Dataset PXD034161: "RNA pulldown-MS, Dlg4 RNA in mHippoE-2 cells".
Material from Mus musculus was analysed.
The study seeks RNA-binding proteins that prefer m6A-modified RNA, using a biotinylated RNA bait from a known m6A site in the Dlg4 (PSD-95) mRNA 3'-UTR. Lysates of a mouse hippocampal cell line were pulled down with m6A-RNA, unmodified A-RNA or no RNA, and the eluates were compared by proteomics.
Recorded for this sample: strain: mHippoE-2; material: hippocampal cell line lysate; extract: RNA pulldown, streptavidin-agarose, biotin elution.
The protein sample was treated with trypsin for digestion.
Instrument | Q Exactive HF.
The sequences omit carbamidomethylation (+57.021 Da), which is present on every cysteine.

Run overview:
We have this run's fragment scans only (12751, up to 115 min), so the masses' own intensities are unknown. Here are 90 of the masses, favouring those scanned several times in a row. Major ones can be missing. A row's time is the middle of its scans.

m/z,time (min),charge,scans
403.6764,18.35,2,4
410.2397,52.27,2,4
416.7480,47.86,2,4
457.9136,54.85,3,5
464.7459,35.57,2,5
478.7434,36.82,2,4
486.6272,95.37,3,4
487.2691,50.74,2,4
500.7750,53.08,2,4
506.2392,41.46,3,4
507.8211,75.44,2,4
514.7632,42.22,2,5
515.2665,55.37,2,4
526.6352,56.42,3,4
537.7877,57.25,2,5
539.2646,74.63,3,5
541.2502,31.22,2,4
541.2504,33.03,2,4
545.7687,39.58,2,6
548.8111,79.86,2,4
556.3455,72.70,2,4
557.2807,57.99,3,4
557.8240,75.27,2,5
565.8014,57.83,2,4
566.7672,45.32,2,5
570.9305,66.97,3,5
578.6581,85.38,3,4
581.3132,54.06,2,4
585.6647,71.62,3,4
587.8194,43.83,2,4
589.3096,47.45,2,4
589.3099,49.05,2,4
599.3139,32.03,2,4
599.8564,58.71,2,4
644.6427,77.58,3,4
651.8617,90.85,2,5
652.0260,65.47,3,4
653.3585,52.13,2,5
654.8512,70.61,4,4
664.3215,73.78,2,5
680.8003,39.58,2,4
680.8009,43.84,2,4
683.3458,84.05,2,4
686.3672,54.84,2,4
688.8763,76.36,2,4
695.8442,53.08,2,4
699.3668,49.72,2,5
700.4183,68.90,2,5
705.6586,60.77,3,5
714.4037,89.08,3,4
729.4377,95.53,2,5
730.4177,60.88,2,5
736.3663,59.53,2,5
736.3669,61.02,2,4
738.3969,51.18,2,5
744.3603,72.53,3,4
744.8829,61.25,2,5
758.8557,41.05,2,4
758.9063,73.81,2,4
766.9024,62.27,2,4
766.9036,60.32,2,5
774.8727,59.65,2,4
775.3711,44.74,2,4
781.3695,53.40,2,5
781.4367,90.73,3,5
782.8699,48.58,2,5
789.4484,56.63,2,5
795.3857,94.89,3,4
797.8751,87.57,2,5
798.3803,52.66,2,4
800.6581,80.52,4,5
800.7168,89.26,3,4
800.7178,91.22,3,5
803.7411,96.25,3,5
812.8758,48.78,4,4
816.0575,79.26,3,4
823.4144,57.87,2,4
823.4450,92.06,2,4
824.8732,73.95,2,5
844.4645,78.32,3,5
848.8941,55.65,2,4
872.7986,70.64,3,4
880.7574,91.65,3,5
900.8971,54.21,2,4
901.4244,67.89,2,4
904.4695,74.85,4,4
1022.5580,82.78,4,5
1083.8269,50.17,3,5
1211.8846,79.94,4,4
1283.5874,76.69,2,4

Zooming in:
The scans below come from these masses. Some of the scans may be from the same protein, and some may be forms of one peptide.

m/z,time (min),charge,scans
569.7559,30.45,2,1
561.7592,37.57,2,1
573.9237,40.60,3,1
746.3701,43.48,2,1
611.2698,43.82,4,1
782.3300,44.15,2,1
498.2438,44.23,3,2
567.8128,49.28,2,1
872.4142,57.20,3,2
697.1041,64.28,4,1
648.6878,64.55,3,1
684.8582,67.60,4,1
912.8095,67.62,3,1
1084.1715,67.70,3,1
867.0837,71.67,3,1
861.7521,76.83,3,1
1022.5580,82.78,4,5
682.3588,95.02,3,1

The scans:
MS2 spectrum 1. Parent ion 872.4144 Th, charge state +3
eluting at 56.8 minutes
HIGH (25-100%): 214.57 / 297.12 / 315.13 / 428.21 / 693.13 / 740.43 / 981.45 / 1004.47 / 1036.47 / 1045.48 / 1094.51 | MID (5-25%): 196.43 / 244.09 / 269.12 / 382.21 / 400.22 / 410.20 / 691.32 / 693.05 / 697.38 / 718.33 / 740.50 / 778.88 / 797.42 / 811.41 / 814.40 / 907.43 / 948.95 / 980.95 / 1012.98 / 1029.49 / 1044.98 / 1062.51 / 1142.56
Call: ENALVQM(ox)ADASQAQLAM(ox)NHLSGQR [99%]
From: Polypyrimidine tract-binding protein 3 (Ptbp3, Q8BHD7)
Peaks accounted for: [(244.09, "b2"), (297.12, "b3-18"), (315.13, "b3"), (400.22, "a4"), (410.20, "b4-18"), (428.21, "b4"), (697.38, "y6"), (778.88, "y14(2+)"), (811.41, "y7"), (814.40, "y15(2+)"), (907.43, "y17(2+)"), (948.95, "y18-64(2+)"), (980.95, "y18(2+)"), (1012.98, "y19-64(2+)"), (1029.49, "y9"), (1036.47, "y19-17(2+)"), (1044.98, "y19(2+)"), (1062.51, "y20-64(2+)"), (1094.51, "y20(2+)"), (1142.56, "y10")]

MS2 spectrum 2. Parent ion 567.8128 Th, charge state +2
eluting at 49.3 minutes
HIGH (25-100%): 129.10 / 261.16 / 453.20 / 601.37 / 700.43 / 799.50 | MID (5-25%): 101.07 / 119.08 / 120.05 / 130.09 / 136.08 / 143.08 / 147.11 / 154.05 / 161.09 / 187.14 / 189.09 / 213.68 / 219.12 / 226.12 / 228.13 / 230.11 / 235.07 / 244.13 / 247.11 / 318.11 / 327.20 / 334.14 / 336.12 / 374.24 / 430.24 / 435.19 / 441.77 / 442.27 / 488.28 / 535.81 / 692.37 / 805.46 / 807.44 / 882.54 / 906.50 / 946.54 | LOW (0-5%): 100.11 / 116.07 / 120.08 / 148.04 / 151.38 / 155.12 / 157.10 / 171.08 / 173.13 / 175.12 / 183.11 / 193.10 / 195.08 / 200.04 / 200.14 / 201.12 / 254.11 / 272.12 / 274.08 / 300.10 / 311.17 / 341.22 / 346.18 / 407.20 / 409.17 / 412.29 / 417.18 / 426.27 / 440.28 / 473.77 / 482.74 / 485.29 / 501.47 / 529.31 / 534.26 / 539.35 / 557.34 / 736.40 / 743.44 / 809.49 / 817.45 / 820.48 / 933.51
Call: TSM(ox)VVLNINK [99%]
From: Supervillin (Svil, Q8K4L3)
Peaks accounted for: [(129.10, "y1-18"), (130.09, "y1-17"), (147.11, "y1"), (161.09, "a2"), (171.08, "b2-18"), (189.09, "b2"), (244.13, "y2-17"), (261.16, "y2"), (272.12, "b3-64"), (318.11, "b3-18"), (327.20, "internal VLN"), (334.14, "internal SM(ox)V"), (336.12, "b3"), (341.22, "internal LNI"), (346.18, "internal M(ox)VV"), (374.24, "y3"), (407.20, "a4"), (417.18, "b4-18"), (426.27, "internal VVLN"), (435.19, "b4"), (440.28, "internal VLNI"), (441.77, "y8-64(2+)"), (473.77, "y8(2+)"), (488.28, "y4"), (534.26, "b5"), (535.81, "p-64(2+)"), (601.37, "y5"), (700.43, "y6"), (799.50, "y7"), (882.54, "y8-64"), (946.54, "y8")]

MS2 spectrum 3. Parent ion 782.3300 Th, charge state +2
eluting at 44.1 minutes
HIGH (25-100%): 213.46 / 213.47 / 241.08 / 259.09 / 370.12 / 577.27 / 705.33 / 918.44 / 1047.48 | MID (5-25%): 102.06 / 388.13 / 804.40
Call: EEEEENVQSEWR [99%]
From: Supervillin (Svil, Q8K4L3)
Peaks accounted for: [(102.06, "a1"), (241.08, "b2-18"), (259.09, "b2"), (370.12, "b3-18"), (388.13, "b3"), (577.27, "y4"), (705.33, "y5"), (804.40, "y6"), (918.44, "y7"), (1047.48, "y8")]

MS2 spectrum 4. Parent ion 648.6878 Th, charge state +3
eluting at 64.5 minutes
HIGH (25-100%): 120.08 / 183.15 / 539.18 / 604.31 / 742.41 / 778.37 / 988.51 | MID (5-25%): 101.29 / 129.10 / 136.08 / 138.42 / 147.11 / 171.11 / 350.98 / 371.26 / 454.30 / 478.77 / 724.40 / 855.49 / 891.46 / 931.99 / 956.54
Call: KGLASPTSITPISSPLCSK [90%]
From: Supervillin (Svil, Q8K4L3)
Peaks accounted for: [(129.10, "y1-18"), (147.11, "y1"), (171.11, "internal GL"), (478.77, "b10(2+)"), (604.31, "y5"), (724.40, "b8-18"), (742.41, "b8"), (778.37, "y7"), (855.49, "b9"), (891.46, "y8"), (956.54, "b10"), (988.51, "y9")]

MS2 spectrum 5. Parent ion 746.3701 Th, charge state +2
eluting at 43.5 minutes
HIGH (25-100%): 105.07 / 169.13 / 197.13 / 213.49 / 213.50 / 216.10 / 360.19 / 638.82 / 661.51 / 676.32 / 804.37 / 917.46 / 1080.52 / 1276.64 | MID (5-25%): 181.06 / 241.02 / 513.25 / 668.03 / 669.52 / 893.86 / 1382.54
Call: SQPVYIQYSNHR [99%]
From: Polypyrimidine tract-binding protein 3 (Ptbp3, Q8BHD7)
Peaks accounted for: [(169.13, "internal PV-28"), (197.13, "internal PV"), (216.10, "b2"), (360.19, "internal PVY"), (513.25, "y4"), (638.82, "y10(2+)"), (676.32, "y5"), (804.37, "y6"), (917.46, "y7"), (1080.52, "y8"), (1276.64, "y10")]

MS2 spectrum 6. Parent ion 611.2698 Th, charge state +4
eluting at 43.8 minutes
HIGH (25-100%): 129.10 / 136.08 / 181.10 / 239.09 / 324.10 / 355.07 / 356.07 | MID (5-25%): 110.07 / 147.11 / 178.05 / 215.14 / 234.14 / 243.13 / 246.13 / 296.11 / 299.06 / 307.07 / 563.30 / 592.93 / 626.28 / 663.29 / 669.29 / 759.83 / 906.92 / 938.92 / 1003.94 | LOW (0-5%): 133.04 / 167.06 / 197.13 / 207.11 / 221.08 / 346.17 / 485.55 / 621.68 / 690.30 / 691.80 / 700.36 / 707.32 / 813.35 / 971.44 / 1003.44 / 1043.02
Call: YCIETSGIHSSGSM(ox)DTHSLESK [90%]
From: Supervillin (Svil, Q8K4L3)
Peaks accounted for: [(110.07, "imm(H)"), (129.10, "y1-18"), (133.04, "imm(C(cam))"), (136.08, "imm(Y)"), (147.11, "y1"), (234.14, "y2"), (296.11, "a2"), (324.10, "b2"), (563.30, "y5"), (626.28, "y18(3+)"), (669.29, "y19(3+)"), (690.30, "b13(2+)"), (700.36, "y6"), (759.83, "y14(2+)"), (906.92, "y18-64(2+)"), (938.92, "y18(2+)"), (971.44, "y19-64(2+)"), (1003.44, "y19(2+)"), (1003.94, "y19(2+) iso1")]

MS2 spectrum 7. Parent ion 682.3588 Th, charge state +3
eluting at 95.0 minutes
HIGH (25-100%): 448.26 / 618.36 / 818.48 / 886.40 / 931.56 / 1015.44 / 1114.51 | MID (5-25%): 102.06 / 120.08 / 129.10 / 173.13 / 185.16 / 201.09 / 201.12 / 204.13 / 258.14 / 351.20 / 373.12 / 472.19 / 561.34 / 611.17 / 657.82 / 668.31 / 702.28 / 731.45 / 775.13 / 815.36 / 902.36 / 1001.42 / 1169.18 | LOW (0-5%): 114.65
Call: IPCDVTEAEVISLGLPFGK [98%]
From: Polypyrimidine tract-binding protein 3 (Ptbp3, Q8BHD7)
Peaks accounted for: [(102.06, "imm(E)"), (120.08, "imm(F)"), (129.10, "y1-18"), (173.13, "internal VT-28"), (201.09, "internal EA"), (201.12, "internal VT"), (204.13, "y2"), (258.14, "internal SLG"), (351.20, "y3"), (373.12, "internal PCD"), (448.26, "y4"), (472.19, "internal PCDV"), (561.34, "y5"), (618.36, "y6"), (668.31, "b6-18"), (702.28, "internal PCDVTE"), (731.45, "y7"), (815.36, "b7"), (818.48, "y8"), (886.40, "b8"), (931.56, "y9"), (1015.44, "b9"), (1114.51, "b10")]

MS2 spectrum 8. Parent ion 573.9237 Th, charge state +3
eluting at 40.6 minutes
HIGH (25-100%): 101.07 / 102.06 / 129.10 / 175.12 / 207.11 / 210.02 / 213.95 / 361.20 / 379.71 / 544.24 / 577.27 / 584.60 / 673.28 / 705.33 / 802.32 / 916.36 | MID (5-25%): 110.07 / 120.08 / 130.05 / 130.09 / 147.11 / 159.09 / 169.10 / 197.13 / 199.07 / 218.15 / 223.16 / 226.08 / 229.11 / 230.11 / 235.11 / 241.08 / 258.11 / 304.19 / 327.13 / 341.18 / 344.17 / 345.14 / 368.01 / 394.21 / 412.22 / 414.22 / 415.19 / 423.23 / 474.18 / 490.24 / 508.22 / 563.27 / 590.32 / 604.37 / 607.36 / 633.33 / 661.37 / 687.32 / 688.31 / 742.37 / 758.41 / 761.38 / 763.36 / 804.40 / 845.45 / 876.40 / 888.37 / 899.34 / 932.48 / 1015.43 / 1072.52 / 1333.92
Relative to scan 3, the neutral mass is about 156.10 Da heavier. Shared peaks include that scan's y4, y5 and y6. Shifted by that mass: scan 3's b2 to 415.19 (b3 here), b3 to 544.24 (b4 here).
Call: REEEEENVQSEWR [99%]
From: Supervillin (Svil, Q8K4L3)
Peaks accounted for: [(101.07, "imm(Q)"), (102.06, "imm(E)"), (159.09, "imm(W)"), (175.12, "y1"), (327.13, "internal QSE-18"), (344.17, "y2-17"), (345.14, "internal QSE"), (361.20, "y2"), (415.19, "b3"), (490.24, "y3"), (508.22, "b8(2+)"), (544.24, "b4"), (577.27, "y4"), (673.28, "b5"), (687.32, "y5-18"), (688.31, "y5-17"), (705.33, "y5"), (802.32, "b6"), (804.40, "y6"), (888.37, "a7"), (899.34, "b7-17"), (916.36, "b7"), (1015.43, "b8")]

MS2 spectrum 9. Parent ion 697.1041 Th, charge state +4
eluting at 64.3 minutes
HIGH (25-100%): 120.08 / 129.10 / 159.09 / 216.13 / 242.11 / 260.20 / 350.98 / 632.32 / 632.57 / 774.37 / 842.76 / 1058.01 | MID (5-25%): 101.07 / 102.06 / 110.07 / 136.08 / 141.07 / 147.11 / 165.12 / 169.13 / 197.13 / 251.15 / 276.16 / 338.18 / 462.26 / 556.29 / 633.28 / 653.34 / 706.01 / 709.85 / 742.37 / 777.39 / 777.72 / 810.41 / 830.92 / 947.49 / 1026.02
Call: GTTPVSKPLEDIEARPDM(ox)QLESDLK [90%]
From: Supervillin (Svil, Q8K4L3)
Peaks accounted for: [(101.07, "imm(Q)"), (102.06, "imm(E)"), (129.10, "y1-18"), (141.07, "b2-18"), (147.11, "y1"), (242.11, "b3-18"), (260.20, "y2"), (462.26, "y4"), (632.32, "y22(4+)"), (632.57, "y22(4+) iso1"), (709.85, "y12(2+)"), (742.37, "y13-64(2+)"), (774.37, "y13(2+)"), (777.39, "y20(3+)"), (777.72, "y20(3+) iso1"), (810.41, "y21(3+)"), (830.92, "y14(2+)"), (842.76, "y22(3+)"), (1026.02, "y18-64(2+)"), (1058.01, "y18(2+)")]

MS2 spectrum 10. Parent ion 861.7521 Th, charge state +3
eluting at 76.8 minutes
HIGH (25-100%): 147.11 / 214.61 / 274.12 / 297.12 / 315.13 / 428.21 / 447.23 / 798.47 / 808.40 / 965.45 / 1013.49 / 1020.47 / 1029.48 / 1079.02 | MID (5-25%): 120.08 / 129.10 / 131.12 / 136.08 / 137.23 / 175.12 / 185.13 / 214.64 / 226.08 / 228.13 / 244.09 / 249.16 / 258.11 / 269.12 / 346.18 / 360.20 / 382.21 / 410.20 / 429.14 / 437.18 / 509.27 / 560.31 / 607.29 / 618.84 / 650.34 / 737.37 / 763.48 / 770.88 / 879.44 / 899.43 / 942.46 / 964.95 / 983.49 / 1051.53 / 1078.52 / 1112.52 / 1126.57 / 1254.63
Relative to scan 1, the neutral mass is about 31.99 Da lighter. Recurring here: scan 1's b2, b3 and b4. Moved by the same mass, divided by the ion's charge: scan 1's y18(2+) to 964.95, y20(2+) to 1078.52.
Call: ENALVQMADASQAQLAMNHLSGQR [99%]
From: Polypyrimidine tract-binding protein 3 (Ptbp3, Q8BHD7)
Peaks accounted for: [(175.12, "y1"), (185.13, "internal AL"), (226.08, "b2-18"), (228.13, "internal VQ"), (244.09, "b2"), (258.11, "internal ADA"), (297.12, "b3-18"), (315.13, "b3"), (360.20, "y3"), (410.20, "b4-18"), (428.21, "b4"), (447.23, "y4"), (509.27, "b5-18"), (560.31, "y5"), (770.88, "y14(2+)"), (899.43, "y17(2+)"), (942.46, "y8"), (964.95, "y18(2+)"), (1013.49, "y9"), (1020.47, "y19-17(2+)"), (1078.52, "y20(2+)"), (1079.02, "y20(2+) iso1"), (1112.52, "b21(2+)"), (1126.57, "y10"), (1254.63, "y11")]

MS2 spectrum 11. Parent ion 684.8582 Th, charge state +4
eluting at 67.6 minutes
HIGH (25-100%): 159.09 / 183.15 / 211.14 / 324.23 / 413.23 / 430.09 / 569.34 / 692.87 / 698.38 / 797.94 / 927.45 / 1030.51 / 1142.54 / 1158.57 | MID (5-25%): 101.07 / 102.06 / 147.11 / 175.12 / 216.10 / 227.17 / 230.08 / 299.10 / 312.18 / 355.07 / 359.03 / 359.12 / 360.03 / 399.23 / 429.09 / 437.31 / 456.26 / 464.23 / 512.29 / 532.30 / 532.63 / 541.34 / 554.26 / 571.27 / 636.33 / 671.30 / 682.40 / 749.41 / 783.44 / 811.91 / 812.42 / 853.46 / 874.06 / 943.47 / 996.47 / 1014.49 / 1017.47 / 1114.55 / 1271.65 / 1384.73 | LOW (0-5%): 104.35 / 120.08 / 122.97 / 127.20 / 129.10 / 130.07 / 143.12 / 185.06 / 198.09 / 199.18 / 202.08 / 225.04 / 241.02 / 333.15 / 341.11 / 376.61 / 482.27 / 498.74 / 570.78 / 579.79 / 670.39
Call: RLEGIENDSQPILLQSCTGLVTHR [99%]
From: Supervillin (Svil, Q8K4L3)
Peaks accounted for: [(101.07, "imm(Q)"), (102.06, "imm(E)"), (175.12, "y1"), (183.15, "internal PI-28"), (198.09, "internal SQ-18"), (199.18, "internal IL-28"), (202.08, "internal ND-28"), (211.14, "internal PI"), (216.10, "internal SQ"), (227.17, "internal IL"), (230.08, "internal ND"), (312.18, "y2"), (324.23, "internal PIL"), (341.11, "internal END-18"), (359.12, "internal END"), (399.23, "b3"), (413.23, "y3"), (437.31, "internal PILL"), (456.26, "b4"), (464.23, "b8(2+)"), (498.74, "b9-18(2+)"), (512.29, "y4"), (532.30, "y14(3+)"), (532.63, "y14(3+) iso1"), (541.34, "a5"), (569.34, "b5"), (570.78, "y10-18(2+)"), (571.27, "y10-17(2+)"), (579.79, "y10(2+)"), (636.33, "y11(2+)"), (670.39, "a6"), (682.40, "y6"), (692.87, "y12(2+)"), (698.38, "b6"), (749.41, "y13(2+)"), (783.44, "y7"), (797.94, "y14(2+)"), (812.42, "b7"), (853.46, "y15-17(2+)"), (927.45, "b8"), (943.47, "y8"), (996.47, "b9-18"), (1014.49, "b9"), (1030.51, "y9"), (1114.55, "a10"), (1142.54, "b10"), (1158.57, "y10"), (1271.65, "y11"), (1384.73, "y12")]

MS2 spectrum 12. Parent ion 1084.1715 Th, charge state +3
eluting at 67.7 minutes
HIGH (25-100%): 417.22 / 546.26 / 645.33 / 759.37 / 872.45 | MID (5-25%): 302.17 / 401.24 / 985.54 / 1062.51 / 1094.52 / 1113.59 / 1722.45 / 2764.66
Call: TSLVASQDCTPLGSNM(ox)SDQEQLLNVENQR [90%]
From: Supervillin (Svil, Q8K4L3)
Peaks accounted for: [(302.17, "b3"), (401.24, "b4"), (417.22, "y3"), (546.26, "y4"), (645.33, "y5"), (759.37, "y6"), (872.45, "y7"), (985.54, "y8"), (1062.51, "y19-64(2+)"), (1094.52, "y19(2+)"), (1113.59, "y9")]

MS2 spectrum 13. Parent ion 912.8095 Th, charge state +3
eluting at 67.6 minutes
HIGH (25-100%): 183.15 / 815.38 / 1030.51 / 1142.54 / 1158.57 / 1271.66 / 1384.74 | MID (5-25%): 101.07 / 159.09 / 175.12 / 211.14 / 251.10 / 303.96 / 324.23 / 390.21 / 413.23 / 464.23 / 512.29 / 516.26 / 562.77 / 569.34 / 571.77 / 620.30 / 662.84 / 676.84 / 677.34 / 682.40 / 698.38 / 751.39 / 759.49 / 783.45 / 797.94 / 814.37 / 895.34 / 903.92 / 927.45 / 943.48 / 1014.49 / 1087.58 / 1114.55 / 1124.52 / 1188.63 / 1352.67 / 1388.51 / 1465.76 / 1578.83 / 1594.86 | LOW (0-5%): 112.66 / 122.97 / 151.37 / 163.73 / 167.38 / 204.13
Same neutral mass as scan 11, at another charge and at about the same time. The peaks in common include scan 11's y6, y7, y8, y9, y10, y11, y12 and y14(2+).
Call: RLEGIENDSQPILLQSCTGLVTHR [99%]
From: Supervillin (Svil, Q8K4L3)
Peaks accounted for: [(101.07, "imm(Q)"), (175.12, "y1"), (183.15, "internal PI-28"), (211.14, "internal PI"), (324.23, "internal PIL"), (413.23, "y3"), (464.23, "b8(2+)"), (512.29, "y4"), (562.77, "b10-18(2+)"), (569.34, "b5"), (571.77, "b10(2+)"), (620.30, "b11(2+)"), (676.84, "b12(2+)"), (682.40, "y6"), (698.38, "b6"), (783.45, "y7"), (797.94, "y14(2+)"), (927.45, "b8"), (943.48, "y8"), (1014.49, "b9"), (1030.51, "y9"), (1114.55, "a10"), (1142.54, "b10"), (1158.57, "y10"), (1271.66, "y11"), (1352.67, "b12"), (1384.74, "y12"), (1465.76, "b13"), (1578.83, "b14"), (1594.86, "y14")]

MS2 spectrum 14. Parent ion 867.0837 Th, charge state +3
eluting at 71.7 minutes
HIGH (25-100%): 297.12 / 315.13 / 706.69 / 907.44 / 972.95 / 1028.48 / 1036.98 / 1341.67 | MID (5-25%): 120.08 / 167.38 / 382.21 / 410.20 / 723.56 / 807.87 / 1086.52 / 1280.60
Relative to scan 1, this peptide measures about 15.99 Da lighter. The peaks in common include scan 1's b3 and y17(2+). Shifted by that mass, divided by the ion's charge: scan 1's y18(2+) to 972.95, y19(2+) to 1036.98, y20(2+) to 1086.52.
Call: ENALVQMADASQAQLAM(ox)NHLSGQR [90%]
From: Polypyrimidine tract-binding protein 3 (Ptbp3, Q8BHD7)
Peaks accounted for: [(297.12, "b3-18"), (315.13, "b3"), (410.20, "b4-18"), (907.44, "y17(2+)"), (972.95, "y18(2+)"), (1028.48, "y19-17(2+)"), (1036.98, "y19(2+)"), (1086.52, "y20(2+)"), (1341.67, "y12")]

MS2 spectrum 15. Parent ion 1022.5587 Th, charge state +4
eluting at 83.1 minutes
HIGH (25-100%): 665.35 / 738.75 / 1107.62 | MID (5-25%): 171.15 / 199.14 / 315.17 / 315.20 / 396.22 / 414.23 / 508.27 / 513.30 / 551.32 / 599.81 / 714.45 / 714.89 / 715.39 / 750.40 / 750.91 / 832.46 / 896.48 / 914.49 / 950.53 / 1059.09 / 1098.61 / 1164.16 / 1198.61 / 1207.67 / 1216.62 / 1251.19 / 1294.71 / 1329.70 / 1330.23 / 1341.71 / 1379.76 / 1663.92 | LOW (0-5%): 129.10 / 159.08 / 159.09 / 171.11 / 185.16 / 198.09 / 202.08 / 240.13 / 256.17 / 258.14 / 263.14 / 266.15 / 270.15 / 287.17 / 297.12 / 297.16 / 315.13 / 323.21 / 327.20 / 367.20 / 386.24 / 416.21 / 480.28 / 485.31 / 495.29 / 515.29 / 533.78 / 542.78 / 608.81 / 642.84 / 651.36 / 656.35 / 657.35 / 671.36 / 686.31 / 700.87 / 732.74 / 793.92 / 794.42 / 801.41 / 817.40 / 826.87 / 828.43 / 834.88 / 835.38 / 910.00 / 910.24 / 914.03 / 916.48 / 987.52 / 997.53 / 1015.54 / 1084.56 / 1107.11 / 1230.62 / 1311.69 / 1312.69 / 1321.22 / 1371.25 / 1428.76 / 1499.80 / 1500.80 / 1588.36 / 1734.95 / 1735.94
Call: no peptide assigned

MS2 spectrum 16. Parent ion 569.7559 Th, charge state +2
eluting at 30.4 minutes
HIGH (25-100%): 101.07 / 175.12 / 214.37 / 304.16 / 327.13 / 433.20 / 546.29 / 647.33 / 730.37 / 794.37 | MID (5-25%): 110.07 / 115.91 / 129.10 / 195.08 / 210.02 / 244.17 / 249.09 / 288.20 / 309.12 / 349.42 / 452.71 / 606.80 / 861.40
Call: ESQM(ox)TIEER [99%]
From: Supervillin (Svil, Q8K4L3)
Peaks accounted for: [(101.07, "imm(Q)"), (175.12, "y1"), (249.09, "internal M(ox)T"), (304.16, "y2"), (327.13, "b3-18"), (433.20, "y3"), (452.71, "y7-18(2+)"), (546.29, "y4"), (647.33, "y5"), (730.37, "y6-64"), (794.37, "y6")]

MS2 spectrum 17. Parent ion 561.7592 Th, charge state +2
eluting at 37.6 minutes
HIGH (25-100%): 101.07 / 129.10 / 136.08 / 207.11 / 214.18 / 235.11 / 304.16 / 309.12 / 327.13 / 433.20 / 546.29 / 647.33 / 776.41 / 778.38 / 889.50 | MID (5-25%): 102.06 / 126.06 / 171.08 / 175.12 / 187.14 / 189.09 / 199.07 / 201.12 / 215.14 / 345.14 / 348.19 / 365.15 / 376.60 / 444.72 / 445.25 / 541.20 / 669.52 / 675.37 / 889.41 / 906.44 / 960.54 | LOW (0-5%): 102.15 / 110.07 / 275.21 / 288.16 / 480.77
Relative to scan 16, the neutral mass is about 15.99 Da lighter. Recurring here: that scan's y1, y2, y3, y4 and y5. Shifted by that mass: that scan's y6 to 778.38.
Call: ESQMTIEER [99%]
From: Supervillin (Svil, Q8K4L3)
Peaks accounted for: [(101.07, "imm(Q)"), (102.06, "a1"), (175.12, "y1"), (187.14, "internal TI-28"), (189.09, "a2"), (199.07, "b2-18"), (215.14, "internal TI"), (304.16, "y2"), (327.13, "b3-18"), (345.14, "b3"), (433.20, "y3"), (444.72, "y7-18(2+)"), (546.29, "y4"), (647.33, "y5"), (778.38, "y6"), (889.41, "y7-17"), (906.44, "y7")]

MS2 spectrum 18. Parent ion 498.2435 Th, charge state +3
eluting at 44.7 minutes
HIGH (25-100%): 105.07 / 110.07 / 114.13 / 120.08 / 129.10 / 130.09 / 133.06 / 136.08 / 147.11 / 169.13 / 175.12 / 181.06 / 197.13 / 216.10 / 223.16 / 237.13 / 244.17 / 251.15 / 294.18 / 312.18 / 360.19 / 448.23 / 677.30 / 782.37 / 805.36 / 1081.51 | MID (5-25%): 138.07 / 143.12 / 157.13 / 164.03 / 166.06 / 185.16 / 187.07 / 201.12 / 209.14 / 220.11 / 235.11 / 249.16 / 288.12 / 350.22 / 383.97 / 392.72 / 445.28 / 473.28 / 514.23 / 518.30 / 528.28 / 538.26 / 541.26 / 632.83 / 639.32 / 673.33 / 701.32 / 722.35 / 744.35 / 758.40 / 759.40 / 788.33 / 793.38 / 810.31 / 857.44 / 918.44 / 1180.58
Against scan 5, this peptide measures about 0.98 Da heavier. The peaks in common include scan 5's b2. Shifted by that mass: that scan's y4 to 514.23, y5 to 677.30, y6 to 805.36, y7 to 918.44, y8 to 1081.51.
Call: SQPVYIQYSN(deam)HR [98%]
From: Polypyrimidine tract-binding protein 3 (Ptbp3, Q8BHD7)
Peaks accounted for: [(110.07, "imm(H)"), (136.08, "imm(Y)"), (175.12, "y1"), (216.10, "b2"), (312.18, "y2"), (360.19, "internal PVY"), (473.28, "internal PVYI"), (514.23, "y4"), (541.26, "y8(2+)"), (639.32, "y10(2+)"), (677.30, "y5"), (788.33, "y6-17"), (805.36, "y6"), (918.44, "y7"), (1081.51, "y8"), (1180.58, "y9")]

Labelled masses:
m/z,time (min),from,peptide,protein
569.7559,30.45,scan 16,ESQM(ox)TIEER,Svil
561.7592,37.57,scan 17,ESQMTIEER,Svil
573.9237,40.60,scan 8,REEEEENVQSEWR,Svil
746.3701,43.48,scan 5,SQPVYIQYSNHR,Ptbp3
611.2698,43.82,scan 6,YCIETSGIHSSGSM(ox)DTHSLESK,Svil
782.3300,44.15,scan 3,EEEEENVQSEWR,Svil
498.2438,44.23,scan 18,SQPVYIQYSN(deam)HR,Ptbp3
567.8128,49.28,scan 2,TSM(ox)VVLNINK,Svil
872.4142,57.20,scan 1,ENALVQM(ox)ADASQAQLAM(ox)NHLSGQR,Ptbp3
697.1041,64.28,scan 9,GTTPVSKPLEDIEARPDM(ox)QLESDLK,Svil
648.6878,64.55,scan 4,KGLASPTSITPISSPLCSK,Svil
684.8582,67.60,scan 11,RLEGIENDSQPILLQSCTGLVTHR,Svil
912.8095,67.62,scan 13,RLEGIENDSQPILLQSCTGLVTHR,Svil
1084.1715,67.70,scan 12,TSLVASQDCTPLGSNM(ox)SDQEQLLNVENQR,Svil
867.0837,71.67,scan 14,ENALVQMADASQAQLAM(ox)NHLSGQR,Ptbp3
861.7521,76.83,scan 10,ENALVQMADASQAQLAMNHLSGQR,Ptbp3
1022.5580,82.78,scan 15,unknown,-
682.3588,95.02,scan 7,IPCDVTEAEVISLGLPFGK,Ptbp3

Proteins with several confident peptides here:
- Scans 1, 5, 7, 10, 14 and 18: 3 peptides of Polypyrimidine tract-binding protein 3 (Ptbp3, Q8BHD7). These scans cover residues 37-55, 94-105 and 367-390 of its 523 residues.
- Scans 2, 3, 4, 6, 8, 9, 11, 12, 13, 16 and 17: 9 peptides of Supervillin (Svil, Q8K4L3). These scans cover residues 10-33, 75-96, 170-198, 1135-1143, 1177-1195, 1198-1222, 1826-1838 and 1866-1875 of its 2170 residues.